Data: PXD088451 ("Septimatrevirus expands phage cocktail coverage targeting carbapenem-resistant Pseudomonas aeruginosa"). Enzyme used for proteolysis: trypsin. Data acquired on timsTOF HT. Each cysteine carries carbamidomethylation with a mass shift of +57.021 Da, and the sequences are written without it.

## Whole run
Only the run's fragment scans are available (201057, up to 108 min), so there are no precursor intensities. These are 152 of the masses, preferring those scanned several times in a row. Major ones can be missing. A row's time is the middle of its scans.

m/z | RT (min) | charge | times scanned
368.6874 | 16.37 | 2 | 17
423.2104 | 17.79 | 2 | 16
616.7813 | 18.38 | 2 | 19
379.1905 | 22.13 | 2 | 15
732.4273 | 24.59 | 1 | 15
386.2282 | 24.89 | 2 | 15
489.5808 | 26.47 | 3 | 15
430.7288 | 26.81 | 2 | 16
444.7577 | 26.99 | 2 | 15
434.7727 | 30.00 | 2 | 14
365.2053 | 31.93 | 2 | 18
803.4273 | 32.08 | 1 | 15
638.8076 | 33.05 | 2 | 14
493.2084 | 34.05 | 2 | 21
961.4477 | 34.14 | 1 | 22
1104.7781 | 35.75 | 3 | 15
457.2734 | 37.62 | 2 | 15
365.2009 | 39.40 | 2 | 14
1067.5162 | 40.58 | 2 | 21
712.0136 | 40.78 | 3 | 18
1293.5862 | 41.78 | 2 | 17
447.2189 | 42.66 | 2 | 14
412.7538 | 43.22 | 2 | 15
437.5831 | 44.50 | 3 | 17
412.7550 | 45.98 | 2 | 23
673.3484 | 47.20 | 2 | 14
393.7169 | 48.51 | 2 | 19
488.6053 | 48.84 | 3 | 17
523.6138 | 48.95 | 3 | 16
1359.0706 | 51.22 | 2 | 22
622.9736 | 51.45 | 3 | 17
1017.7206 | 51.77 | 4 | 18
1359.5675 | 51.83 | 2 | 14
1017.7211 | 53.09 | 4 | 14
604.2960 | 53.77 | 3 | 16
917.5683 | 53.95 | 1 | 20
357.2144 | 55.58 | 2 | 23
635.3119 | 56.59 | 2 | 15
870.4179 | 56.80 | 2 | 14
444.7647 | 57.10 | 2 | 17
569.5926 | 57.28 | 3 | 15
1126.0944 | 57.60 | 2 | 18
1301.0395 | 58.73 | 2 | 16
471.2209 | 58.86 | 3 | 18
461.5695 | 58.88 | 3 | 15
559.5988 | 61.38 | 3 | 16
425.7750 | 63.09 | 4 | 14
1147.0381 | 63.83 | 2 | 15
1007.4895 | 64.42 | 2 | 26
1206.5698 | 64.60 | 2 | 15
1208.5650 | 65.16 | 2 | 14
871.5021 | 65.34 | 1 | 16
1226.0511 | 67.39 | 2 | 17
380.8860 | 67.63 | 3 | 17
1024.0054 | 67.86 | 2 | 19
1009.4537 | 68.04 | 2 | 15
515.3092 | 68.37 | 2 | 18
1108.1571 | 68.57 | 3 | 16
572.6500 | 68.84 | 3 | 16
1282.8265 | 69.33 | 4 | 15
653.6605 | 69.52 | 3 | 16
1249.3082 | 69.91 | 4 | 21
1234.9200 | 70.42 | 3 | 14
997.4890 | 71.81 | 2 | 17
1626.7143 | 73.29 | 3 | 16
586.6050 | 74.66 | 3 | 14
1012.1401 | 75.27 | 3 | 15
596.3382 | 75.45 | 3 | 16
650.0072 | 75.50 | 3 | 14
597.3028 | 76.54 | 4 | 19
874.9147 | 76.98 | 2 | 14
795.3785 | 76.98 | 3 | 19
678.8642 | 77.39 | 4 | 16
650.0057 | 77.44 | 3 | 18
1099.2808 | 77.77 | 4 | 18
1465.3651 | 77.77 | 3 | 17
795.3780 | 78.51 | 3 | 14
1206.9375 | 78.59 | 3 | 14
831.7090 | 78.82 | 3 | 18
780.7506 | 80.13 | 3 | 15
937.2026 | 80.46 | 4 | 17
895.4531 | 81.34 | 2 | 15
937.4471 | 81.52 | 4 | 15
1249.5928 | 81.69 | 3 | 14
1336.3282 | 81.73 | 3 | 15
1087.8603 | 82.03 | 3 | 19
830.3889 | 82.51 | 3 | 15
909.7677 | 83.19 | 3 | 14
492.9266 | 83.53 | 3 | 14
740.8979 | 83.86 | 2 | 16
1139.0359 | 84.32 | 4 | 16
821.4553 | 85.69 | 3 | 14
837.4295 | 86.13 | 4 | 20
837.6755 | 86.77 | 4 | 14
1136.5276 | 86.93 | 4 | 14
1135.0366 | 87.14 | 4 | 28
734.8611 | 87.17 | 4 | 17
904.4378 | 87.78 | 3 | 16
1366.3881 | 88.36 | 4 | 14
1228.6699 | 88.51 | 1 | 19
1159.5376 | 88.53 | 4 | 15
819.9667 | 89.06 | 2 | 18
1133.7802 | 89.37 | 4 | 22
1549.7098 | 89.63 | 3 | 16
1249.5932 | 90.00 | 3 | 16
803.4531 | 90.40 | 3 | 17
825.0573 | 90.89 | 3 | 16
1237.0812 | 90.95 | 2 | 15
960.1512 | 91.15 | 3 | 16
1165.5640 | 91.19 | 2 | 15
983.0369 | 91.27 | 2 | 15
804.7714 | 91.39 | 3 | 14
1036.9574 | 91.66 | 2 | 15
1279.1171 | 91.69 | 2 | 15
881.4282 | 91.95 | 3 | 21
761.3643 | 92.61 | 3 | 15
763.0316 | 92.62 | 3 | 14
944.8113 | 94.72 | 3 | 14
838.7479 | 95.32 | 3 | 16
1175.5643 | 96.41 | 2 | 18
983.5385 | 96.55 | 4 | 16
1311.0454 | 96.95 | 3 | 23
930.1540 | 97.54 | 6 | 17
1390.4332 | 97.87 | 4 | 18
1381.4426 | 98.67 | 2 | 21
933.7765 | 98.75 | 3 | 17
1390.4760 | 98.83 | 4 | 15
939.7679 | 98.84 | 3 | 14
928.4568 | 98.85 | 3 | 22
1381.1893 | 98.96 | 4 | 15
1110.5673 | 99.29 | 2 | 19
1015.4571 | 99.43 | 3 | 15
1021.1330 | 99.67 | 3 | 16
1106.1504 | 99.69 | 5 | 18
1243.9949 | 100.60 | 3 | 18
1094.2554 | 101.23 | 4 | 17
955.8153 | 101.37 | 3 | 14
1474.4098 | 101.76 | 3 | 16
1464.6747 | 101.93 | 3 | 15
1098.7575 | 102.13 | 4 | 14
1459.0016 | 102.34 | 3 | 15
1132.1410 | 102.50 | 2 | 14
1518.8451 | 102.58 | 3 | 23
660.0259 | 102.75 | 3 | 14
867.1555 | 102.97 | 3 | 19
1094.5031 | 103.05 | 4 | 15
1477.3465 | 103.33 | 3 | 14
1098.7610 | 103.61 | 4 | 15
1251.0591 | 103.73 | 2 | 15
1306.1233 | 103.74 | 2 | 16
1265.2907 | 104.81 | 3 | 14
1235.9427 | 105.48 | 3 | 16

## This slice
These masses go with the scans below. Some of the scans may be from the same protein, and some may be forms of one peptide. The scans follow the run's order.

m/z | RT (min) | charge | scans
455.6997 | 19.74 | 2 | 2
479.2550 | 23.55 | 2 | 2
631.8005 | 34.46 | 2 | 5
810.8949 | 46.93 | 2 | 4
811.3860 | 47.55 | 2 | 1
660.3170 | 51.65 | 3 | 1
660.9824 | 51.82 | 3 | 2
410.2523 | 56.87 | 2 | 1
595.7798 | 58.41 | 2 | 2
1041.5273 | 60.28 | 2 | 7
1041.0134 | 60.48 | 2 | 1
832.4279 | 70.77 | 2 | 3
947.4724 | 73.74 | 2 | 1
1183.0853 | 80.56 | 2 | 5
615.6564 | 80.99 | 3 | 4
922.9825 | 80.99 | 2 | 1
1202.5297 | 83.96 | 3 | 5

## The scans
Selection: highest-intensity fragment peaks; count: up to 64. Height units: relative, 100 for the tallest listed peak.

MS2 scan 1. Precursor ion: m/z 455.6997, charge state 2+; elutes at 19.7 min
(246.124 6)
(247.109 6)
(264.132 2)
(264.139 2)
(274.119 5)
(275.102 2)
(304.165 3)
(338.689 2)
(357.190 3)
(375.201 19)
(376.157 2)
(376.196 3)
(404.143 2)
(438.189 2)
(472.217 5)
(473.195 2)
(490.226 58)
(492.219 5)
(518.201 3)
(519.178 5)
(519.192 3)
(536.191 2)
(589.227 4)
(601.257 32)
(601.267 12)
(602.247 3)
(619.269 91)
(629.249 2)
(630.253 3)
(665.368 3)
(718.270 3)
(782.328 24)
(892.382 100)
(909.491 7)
Interpretation: QYEDAER
How sure: very high, 99%
Assignments: 264.13 a_2; 274.12 b_2-H2O; 275.10 b_2-NH3; 304.17 y_2; 357.19 y_3-H2O; 375.20 y_3; 404.14 b_3-NH3; 472.22 y_4-H2O; 473.20 y_4-NH3; 490.23 y_4; 519.18 b_4-NH3; 536.19 b_4; 589.23 b_5-H2O; 601.26 y_5-H2O; 602.25 y_5-NH3; 619.27 y_5; 718.27 b_6-H2O; 782.33 y_6

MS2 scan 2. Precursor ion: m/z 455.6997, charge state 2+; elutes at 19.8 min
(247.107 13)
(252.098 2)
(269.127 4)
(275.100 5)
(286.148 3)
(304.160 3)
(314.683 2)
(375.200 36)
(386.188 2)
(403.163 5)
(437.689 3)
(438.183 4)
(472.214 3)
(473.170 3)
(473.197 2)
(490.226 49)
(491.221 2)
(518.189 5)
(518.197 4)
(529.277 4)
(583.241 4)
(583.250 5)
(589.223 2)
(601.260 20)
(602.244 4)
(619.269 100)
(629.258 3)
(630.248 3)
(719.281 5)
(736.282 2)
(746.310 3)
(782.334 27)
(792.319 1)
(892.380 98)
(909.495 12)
The same precursor as scan 1 and at about the same time. Shared peaks include scan 1's y_2, y_3, y_4, y_5 and y_6.
Interpretation: QYEDAER
How sure: very high, 99%
Assignments: 275.10 b_2-NH3; 286.15 y_2-H2O; 304.16 y_2; 375.20 y_3; 403.16 b_3-H2O; 472.21 y_4-H2O; 473.20 y_4-NH3; 490.23 y_4; 518.19 b_4-H2O; 589.22 b_5-H2O; 601.26 y_5-H2O; 602.24 y_5-NH3; 619.27 y_5; 736.28 b_6; 782.33 y_6

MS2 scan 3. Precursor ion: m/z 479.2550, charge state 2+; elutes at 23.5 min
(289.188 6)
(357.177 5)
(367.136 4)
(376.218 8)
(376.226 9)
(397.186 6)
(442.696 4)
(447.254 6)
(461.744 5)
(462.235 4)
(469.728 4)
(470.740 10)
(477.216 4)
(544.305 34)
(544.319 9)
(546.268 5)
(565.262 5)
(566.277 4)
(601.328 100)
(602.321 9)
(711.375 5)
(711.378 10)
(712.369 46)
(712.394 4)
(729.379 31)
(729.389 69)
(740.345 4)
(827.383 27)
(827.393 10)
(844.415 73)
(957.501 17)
Interpretation: LDQGPASAAK
How sure: very high, 99%
Assignments: 289.19 y_3; 357.18 b_3; 376.22 y_4; 447.25 y_5; 470.74 p-NH3++; 544.31 y_6; 565.26 b_6-NH3; 601.33 y_7; 711.38 y_8-H2O; 712.37 y_8-NH3; 729.39 y_8; 740.35 b_8; 827.39 y_9-NH3; 844.42 y_9; 957.50 p

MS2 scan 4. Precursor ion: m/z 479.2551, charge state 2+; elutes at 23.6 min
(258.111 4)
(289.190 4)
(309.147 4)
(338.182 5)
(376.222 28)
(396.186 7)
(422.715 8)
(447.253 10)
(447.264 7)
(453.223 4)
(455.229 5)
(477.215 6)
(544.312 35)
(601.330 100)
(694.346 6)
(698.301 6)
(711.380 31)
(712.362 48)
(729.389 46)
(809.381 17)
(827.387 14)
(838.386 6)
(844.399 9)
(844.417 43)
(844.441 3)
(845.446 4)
Same precursor as scan 3 and at about the same time. Shared peaks include scan 3's y_3, y_4, y_5, y_6, y_7, y_8 and y_9.
Interpretation: LDQGPASAAK
How sure: very high, 99%
Assignments: 289.19 y_3; 376.22 y_4; 396.19 b_4-H2O; 422.72 y_9++; 447.25 y_5; 544.31 y_6; 601.33 y_7; 711.38 y_8-H2O; 712.36 y_8-NH3; 729.39 y_8; 827.39 y_9-NH3; 844.42 y_9

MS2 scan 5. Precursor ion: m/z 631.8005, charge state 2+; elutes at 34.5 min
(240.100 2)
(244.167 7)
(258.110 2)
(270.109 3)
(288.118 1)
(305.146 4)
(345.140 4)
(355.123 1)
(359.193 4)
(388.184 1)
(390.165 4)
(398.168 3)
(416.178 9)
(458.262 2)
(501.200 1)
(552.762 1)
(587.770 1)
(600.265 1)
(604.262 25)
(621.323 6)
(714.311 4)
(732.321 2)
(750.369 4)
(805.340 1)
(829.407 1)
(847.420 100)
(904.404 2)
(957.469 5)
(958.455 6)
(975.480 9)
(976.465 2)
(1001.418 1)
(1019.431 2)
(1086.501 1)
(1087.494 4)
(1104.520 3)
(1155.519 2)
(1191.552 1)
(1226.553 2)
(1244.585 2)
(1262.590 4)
Interpretation: ASEQPEYVDPK
How sure: very high, 99%
Assignments: 240.10 int EQ-H2O; 244.17 y_2; 258.11 int EQ; 270.11 b_3-H2O; 288.12 b_3; 345.14 int SEQ; 359.19 y_3; 388.18 a_4; 390.17 int PEY; 398.17 b_4-H2O; 416.18 b_4; 458.26 y_4; 552.76 y_9++; 587.77 y_10-NH3++; 604.26 int PEYVD; 621.32 y_5; 750.37 y_6; 805.34 b_7; 829.41 y_7-H2O; 847.42 y_7; 904.40 b_8; 957.47 y_8-H2O; 958.46 y_8-NH3; 975.48 y_8; 1001.42 b_9-H2O; 1019.43 b_9; 1086.50 y_9-H2O; 1087.49 y_9-NH3; 1104.52 y_9; 1191.55 y_10; 1262.59 p

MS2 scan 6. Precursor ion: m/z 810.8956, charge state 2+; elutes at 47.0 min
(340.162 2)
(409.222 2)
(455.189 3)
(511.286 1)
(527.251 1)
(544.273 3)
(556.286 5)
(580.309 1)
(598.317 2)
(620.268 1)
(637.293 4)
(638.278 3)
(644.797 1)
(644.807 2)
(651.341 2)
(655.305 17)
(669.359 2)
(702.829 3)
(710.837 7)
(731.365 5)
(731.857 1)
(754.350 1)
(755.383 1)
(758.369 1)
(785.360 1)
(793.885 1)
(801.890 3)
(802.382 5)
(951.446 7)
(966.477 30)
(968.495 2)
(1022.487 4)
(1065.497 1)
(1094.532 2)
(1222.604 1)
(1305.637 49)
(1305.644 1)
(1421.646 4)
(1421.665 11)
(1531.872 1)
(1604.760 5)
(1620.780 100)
Interpretation: LSDPNQPNAQFYAR
How sure: very high, 99%
Assignments: 340.16 int PNQ; 409.22 y_3; 455.19 int DPNQ; 527.25 b_5; 556.29 y_4; 637.29 b_6-H2O; 638.28 b_6-NH3; 644.81 y_11-NH3++; 655.31 b_6; 710.84 y_12++; 754.35 y_13++; 755.38 y_6; 801.89 p-H2O++; 802.38 p-NH3++; 966.48 y_8; 1065.50 b_10; 1094.53 y_9; 1305.64 y_11; 1620.78 p

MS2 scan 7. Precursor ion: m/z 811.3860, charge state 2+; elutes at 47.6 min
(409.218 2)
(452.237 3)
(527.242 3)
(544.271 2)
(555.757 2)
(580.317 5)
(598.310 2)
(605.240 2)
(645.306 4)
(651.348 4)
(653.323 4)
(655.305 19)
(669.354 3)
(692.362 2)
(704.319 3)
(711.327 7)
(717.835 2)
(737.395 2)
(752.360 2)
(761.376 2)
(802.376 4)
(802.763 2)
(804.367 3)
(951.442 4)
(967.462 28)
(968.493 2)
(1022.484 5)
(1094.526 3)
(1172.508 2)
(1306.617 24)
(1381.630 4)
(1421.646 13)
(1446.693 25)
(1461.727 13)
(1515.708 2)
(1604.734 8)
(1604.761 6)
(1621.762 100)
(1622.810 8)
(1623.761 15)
Interpretation: LSDPNQPN(deam)AQFYAR
How sure: very low, 30%
Runners-up: LSDPNQPNAQ(deam)FYAR (very low, 10%); other (low, 60%)
Assignments under the best match: 409.22 y_3; 527.24 b_5; 655.31 b_6; 711.33 y_12++; 752.36 b_7; 802.38 p-H2O++; 967.46 y_8; 1306.62 y_11; 1421.65 y_12; 1621.76 p

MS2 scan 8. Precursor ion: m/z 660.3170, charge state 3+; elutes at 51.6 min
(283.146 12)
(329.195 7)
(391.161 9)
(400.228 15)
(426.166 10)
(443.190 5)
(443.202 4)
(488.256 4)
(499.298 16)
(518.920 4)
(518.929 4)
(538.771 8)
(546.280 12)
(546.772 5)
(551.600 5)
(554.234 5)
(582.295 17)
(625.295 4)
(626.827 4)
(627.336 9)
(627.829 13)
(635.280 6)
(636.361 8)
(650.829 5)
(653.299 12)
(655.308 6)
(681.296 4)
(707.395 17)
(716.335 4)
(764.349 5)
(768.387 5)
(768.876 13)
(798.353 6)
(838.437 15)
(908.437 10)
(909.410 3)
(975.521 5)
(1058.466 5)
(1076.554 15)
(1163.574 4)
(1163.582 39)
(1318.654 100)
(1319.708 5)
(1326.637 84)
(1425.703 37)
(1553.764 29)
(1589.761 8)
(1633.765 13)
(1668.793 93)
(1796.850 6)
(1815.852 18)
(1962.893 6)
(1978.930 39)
Interpretation: YFDQVYSTHMAHVAPGR
How sure: very high, 99%
Assignments: 283.15 a_2; 329.20 y_3; 391.16 int FDQ; 400.23 y_4; 426.17 b_3; 488.26 y_9++; 499.30 y_5; 538.77 y_10++; 554.23 b_4; 582.30 y_11++; 625.30 a_5; 635.28 b_5-H2O; 636.36 y_6; 653.30 b_5; 655.31 y_12-NH3++; 707.40 y_7; 768.39 y_14-H2O++; 768.88 y_14-NH3++; 798.35 b_6-H2O; 838.44 y_8; 908.44 y_16++; 1076.55 y_10; 1163.57 y_11; 1326.64 y_12; 1425.70 y_13; 1553.76 y_14; 1668.79 y_15; 1815.85 y_16; 1978.93 p

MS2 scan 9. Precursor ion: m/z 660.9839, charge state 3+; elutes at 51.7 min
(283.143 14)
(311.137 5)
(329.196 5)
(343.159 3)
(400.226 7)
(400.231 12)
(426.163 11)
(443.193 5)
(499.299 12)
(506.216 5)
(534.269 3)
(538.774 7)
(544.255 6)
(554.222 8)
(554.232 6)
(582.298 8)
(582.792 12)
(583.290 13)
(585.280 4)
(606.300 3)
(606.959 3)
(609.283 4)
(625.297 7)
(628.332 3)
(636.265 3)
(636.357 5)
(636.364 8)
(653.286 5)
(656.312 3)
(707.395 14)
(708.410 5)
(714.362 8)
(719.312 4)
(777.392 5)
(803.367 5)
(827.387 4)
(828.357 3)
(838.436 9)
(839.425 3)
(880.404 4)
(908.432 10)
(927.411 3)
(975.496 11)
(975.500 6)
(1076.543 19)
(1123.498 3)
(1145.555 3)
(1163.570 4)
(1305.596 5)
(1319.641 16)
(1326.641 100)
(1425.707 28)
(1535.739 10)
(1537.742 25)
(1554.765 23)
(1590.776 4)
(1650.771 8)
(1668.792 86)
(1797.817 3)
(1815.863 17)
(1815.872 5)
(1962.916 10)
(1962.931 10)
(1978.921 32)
Interpretation: YFDQVYSTHMAHVAPGR with an M+2 precursor
How sure: very high, 99%
Assignments: 283.14 a_2; 311.14 b_2; 329.20 y_3; 343.16 int DQV; 400.23 y_4; 426.16 b_3; 499.30 y_5; 538.77 y_10++; 554.22 b_4; 582.30 y_11++; 625.30 a_5; 636.27 b_5-NH3; 636.36 y_6; 653.29 b_5; 707.40 y_7; 777.39 y_14++; 838.44 y_8; 908.43 y_16++; 975.50 y_9; 1076.54 y_10; 1123.50 b_9-H2O; 1145.56 y_11-H2O; 1163.57 y_11; 1326.64 y_12; 1425.71 y_13; 1535.74 y_14-H2O; 1650.77 y_15-H2O; 1668.79 y_15; 1815.86 y_16; 1978.92 p

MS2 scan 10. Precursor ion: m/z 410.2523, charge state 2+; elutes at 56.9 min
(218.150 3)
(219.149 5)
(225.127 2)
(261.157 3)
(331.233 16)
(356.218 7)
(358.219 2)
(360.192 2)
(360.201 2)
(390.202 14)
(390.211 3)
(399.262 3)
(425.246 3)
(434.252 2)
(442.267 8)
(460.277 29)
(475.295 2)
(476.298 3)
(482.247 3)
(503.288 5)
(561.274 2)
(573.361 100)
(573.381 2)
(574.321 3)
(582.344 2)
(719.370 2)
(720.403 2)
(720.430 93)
Interpretation: VFIELAK
How sure: very high, 99%
Assignments: 218.15 y_2; 219.15 a_2; 331.23 y_3; 356.22 int IEL; 390.20 int FIE; 442.27 y_4-H2O; 460.28 y_4; 503.29 int FIEL; 573.36 y_5; 720.43 y_6

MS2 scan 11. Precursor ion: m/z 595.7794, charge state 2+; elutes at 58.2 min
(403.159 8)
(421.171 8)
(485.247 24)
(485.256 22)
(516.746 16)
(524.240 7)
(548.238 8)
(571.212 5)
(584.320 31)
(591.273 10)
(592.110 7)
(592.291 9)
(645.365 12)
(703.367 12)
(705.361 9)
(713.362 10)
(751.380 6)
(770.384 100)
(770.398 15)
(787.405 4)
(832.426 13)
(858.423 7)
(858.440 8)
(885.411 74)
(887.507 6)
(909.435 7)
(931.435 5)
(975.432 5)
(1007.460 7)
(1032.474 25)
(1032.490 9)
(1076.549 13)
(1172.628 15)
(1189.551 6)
Interpretation: ASFDGEVFYR
How sure: very high, 99%
Assignments: 403.16 b_4-H2O; 421.17 b_4; 485.25 y_3; 516.75 y_8++; 584.32 y_4; 713.36 y_5; 770.38 y_6; 885.41 y_7; 1032.47 y_8

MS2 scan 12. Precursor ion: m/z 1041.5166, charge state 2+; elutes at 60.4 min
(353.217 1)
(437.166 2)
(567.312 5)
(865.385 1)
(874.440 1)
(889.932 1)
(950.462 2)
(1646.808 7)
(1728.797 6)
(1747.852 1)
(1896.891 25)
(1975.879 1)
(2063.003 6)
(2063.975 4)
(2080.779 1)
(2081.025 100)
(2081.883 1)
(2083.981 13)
Interpretation: ALPAPVDEGEVYDSAPPEPK with an M+1 precursor
How sure: low, 60%
Runners-up: other (low, 40%)
Assignments: 353.22 b_4; 437.17 int YDSA; 567.31 y_5; 1728.80 y_16; 1896.89 y_18

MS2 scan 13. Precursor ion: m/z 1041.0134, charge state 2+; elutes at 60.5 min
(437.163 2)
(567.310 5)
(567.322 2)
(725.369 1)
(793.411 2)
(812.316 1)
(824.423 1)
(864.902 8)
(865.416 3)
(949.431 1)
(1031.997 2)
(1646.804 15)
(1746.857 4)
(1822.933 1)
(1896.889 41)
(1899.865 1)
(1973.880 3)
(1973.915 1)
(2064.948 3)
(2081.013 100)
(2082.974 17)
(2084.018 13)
Interpretation: ALPAPVDEGEVYDSAPPEPK
How sure: high, 90%
Assignments: 567.31 y_5; 793.41 b_8; 864.90 y_16++; 1032.00 p-H2O++; 1896.89 y_18; 2081.01 p

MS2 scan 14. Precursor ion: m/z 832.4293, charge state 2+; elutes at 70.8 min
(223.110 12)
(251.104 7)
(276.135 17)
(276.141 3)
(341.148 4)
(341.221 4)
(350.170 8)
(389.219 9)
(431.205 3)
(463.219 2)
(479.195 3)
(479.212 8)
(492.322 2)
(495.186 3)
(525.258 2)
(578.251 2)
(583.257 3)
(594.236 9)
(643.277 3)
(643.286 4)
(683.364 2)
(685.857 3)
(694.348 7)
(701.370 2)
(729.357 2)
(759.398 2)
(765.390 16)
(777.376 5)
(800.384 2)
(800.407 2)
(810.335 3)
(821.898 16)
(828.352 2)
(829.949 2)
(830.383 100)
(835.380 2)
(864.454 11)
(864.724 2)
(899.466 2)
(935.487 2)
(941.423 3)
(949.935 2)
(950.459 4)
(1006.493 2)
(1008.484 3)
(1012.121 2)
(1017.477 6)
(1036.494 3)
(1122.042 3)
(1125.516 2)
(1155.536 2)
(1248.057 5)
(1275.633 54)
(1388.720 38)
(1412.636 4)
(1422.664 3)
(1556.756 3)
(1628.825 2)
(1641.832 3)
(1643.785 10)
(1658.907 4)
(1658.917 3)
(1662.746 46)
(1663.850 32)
Interpretation: FQLPENAVAGGYELR
How sure: high, 90%
Assignments: 276.14 b_2; 341.15 int PEN; 389.22 b_3; 463.22 int GYEL; 685.86 y_13-H2O++; 694.35 y_6; 729.36 b_6; 765.39 y_7; 800.38 b_7; 864.45 y_8; 899.47 b_8; 935.49 y_9; 1275.63 y_12; 1388.72 y_13; 1663.85 p

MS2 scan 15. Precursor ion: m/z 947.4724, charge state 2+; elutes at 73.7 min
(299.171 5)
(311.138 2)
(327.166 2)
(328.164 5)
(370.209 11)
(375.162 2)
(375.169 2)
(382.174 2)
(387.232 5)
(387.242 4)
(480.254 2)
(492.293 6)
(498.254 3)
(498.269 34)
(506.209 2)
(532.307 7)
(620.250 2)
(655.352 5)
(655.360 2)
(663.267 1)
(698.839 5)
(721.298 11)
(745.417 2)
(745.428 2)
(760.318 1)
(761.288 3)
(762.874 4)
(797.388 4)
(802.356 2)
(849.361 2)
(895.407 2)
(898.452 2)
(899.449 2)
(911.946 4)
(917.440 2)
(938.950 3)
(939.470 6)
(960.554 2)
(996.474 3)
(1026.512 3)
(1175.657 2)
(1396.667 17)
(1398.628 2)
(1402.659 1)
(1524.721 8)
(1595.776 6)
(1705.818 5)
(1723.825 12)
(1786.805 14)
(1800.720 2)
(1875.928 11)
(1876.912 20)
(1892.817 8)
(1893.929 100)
Interpretation: AVQAQPDSAQGWYFLGR
How sure: very high, 99%
Assignments: 299.17 b_3; 328.16 int QAQ; 370.21 b_4; 480.25 b_5-H2O; 492.29 y_4; 498.27 b_5; 655.36 y_5; 698.84 y_12++; 762.87 y_13++; 797.39 b_8; 898.45 y_7; 899.45 y_7 iso1; 911.95 y_16++; 938.95 p-NH3++; 996.47 b_10; 1026.51 y_8; 1396.67 y_12; 1402.66 b_13; 1524.72 y_13; 1595.78 y_14; 1705.82 y_15-H2O; 1723.83 y_15; 1893.93 p

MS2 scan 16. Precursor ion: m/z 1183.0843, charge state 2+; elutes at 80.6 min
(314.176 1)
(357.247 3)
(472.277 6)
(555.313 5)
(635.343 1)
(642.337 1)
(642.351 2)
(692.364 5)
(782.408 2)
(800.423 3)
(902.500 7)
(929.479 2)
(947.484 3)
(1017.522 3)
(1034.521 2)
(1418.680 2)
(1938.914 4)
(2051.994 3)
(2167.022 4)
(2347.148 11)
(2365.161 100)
Interpretation: VVDLQSGTFSDAQDPLGYDPLK
How sure: very high, 99%
Assignments: 314.18 b_3; 357.25 y_3; 472.28 y_4; 555.31 b_5; 635.34 y_5; 642.35 b_6; 692.36 y_6; 782.41 b_8-H2O; 800.42 b_8; 902.50 y_8; 929.48 b_9-H2O; 947.48 b_9; 1017.52 y_9; 1034.52 b_10; 1418.68 y_13; 1938.91 y_18; 2051.99 y_19; 2167.02 y_20; 2365.16 p

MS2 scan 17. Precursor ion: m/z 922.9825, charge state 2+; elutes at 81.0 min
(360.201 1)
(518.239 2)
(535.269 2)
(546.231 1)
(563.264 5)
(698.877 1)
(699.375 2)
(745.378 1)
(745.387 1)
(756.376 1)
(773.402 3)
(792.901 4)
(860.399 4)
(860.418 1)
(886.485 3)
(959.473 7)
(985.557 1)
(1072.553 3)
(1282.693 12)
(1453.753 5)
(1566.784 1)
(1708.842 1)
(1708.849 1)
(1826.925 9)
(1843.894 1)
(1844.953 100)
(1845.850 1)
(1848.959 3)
Interpretation: FIMGNPLIVDTFHANR
How sure: very high, 99%
Assignments: 360.20 y_3; 535.27 a_5; 546.23 b_5-NH3; 563.26 b_5; 698.88 y_12++; 745.38 y_6; 756.38 b_7-NH3; 773.40 b_7; 792.90 y_14++; 860.40 y_7; 886.49 b_8; 959.47 y_8; 985.56 b_9; 1072.55 y_9; 1282.69 y_11; 1453.75 y_13; 1566.78 y_14-H2O; 1844.95 p

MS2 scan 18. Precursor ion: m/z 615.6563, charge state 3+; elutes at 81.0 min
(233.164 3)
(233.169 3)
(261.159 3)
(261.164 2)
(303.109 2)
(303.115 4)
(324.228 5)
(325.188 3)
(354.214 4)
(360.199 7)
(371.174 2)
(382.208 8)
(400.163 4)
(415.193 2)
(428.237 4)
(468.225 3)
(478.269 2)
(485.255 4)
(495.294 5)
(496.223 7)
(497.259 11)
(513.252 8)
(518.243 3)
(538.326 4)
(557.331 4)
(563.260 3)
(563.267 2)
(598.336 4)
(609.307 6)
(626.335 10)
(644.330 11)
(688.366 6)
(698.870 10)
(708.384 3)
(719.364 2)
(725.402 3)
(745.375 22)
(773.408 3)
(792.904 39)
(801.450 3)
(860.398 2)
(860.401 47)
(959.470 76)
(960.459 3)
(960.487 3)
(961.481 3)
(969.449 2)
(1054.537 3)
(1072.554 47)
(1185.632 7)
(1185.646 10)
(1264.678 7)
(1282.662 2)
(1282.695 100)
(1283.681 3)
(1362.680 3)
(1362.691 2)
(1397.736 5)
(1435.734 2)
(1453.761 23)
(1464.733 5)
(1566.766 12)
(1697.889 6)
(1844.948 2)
The same neutral mass as scan 17, in a different charge state and at about the same time. The peaks in common include that scan's y_6, y_7, y_8, y_9, y_11, y_12++, y_13 and y_14++.
Interpretation: FIMGNPLIVDTFHANR
How sure: very high, 99%
Assignments: 233.16 a_2; 261.16 b_2; 303.12 int MGN; 324.23 int PLI; 325.19 int NPL; 360.20 y_3; 382.21 int GNPL; 400.16 int MGNP; 485.26 y_13+++; 497.26 y_4; 538.33 int PLIVD; 563.27 b_5; 644.33 y_5; 698.87 y_12++; 745.38 y_6; 773.41 b_7; 792.90 y_14++; 860.40 y_7; 959.47 y_8; 1054.54 y_9-H2O; 1072.55 y_9; 1185.63 y_10; 1264.68 y_11-H2O; 1282.70 y_11; 1435.73 y_13-H2O; 1453.76 y_13; 1566.77 y_14-H2O; 1697.89 y_15; 1844.95 p

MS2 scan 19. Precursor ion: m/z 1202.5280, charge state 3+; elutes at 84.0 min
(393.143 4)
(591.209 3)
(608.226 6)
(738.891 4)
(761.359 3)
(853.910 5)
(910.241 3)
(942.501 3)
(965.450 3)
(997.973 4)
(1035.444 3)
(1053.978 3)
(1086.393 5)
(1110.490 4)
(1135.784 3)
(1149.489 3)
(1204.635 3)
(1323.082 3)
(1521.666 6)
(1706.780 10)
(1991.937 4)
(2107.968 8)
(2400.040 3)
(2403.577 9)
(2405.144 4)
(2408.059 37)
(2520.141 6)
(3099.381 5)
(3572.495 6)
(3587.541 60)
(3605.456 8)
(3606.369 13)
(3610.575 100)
Interpretation: NYDNTTDDFINWDGDIGKPDWGTPSQYIDDK
How sure: high, 90%
Assignments: 393.14 b_3; 591.21 b_5-NH3; 608.23 b_5; 761.36 y_13++; 853.91 y_15++; 965.45 y_8; 1053.98 y_19++; 1086.39 b_9; 1521.67 y_13; 1706.78 y_15; 1991.94 y_18; 2520.14 y_22; 3099.38 y_27

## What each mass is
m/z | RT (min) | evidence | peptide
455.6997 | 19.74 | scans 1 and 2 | QYEDAER
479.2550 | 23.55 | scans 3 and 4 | LDQGPASAAK
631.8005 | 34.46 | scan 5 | ASEQPEYVDPK
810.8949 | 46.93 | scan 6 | LSDPNQPNAQFYAR
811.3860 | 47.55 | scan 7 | LSDPNQPN(deam)AQFYAR (only a guess)
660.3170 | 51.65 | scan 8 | YFDQVYSTHMAHVAPGR
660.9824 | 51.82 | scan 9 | YFDQVYSTHMAHVAPGR with an M+2 precursor
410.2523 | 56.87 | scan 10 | VFIELAK
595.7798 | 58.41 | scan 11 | ASFDGEVFYR
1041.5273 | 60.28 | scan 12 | ALPAPVDEGEVYDSAPPEPK with an M+1 precursor (uncertain)
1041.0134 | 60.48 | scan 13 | ALPAPVDEGEVYDSAPPEPK
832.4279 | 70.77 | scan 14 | FQLPENAVAGGYELR
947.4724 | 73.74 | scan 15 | AVQAQPDSAQGWYFLGR
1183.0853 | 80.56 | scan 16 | VVDLQSGTFSDAQDPLGYDPLK
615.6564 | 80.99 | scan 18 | FIMGNPLIVDTFHANR
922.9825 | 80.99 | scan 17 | FIMGNPLIVDTFHANR
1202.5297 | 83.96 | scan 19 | NYDNTTDDFINWDGDIGKPDWGTPSQYIDDK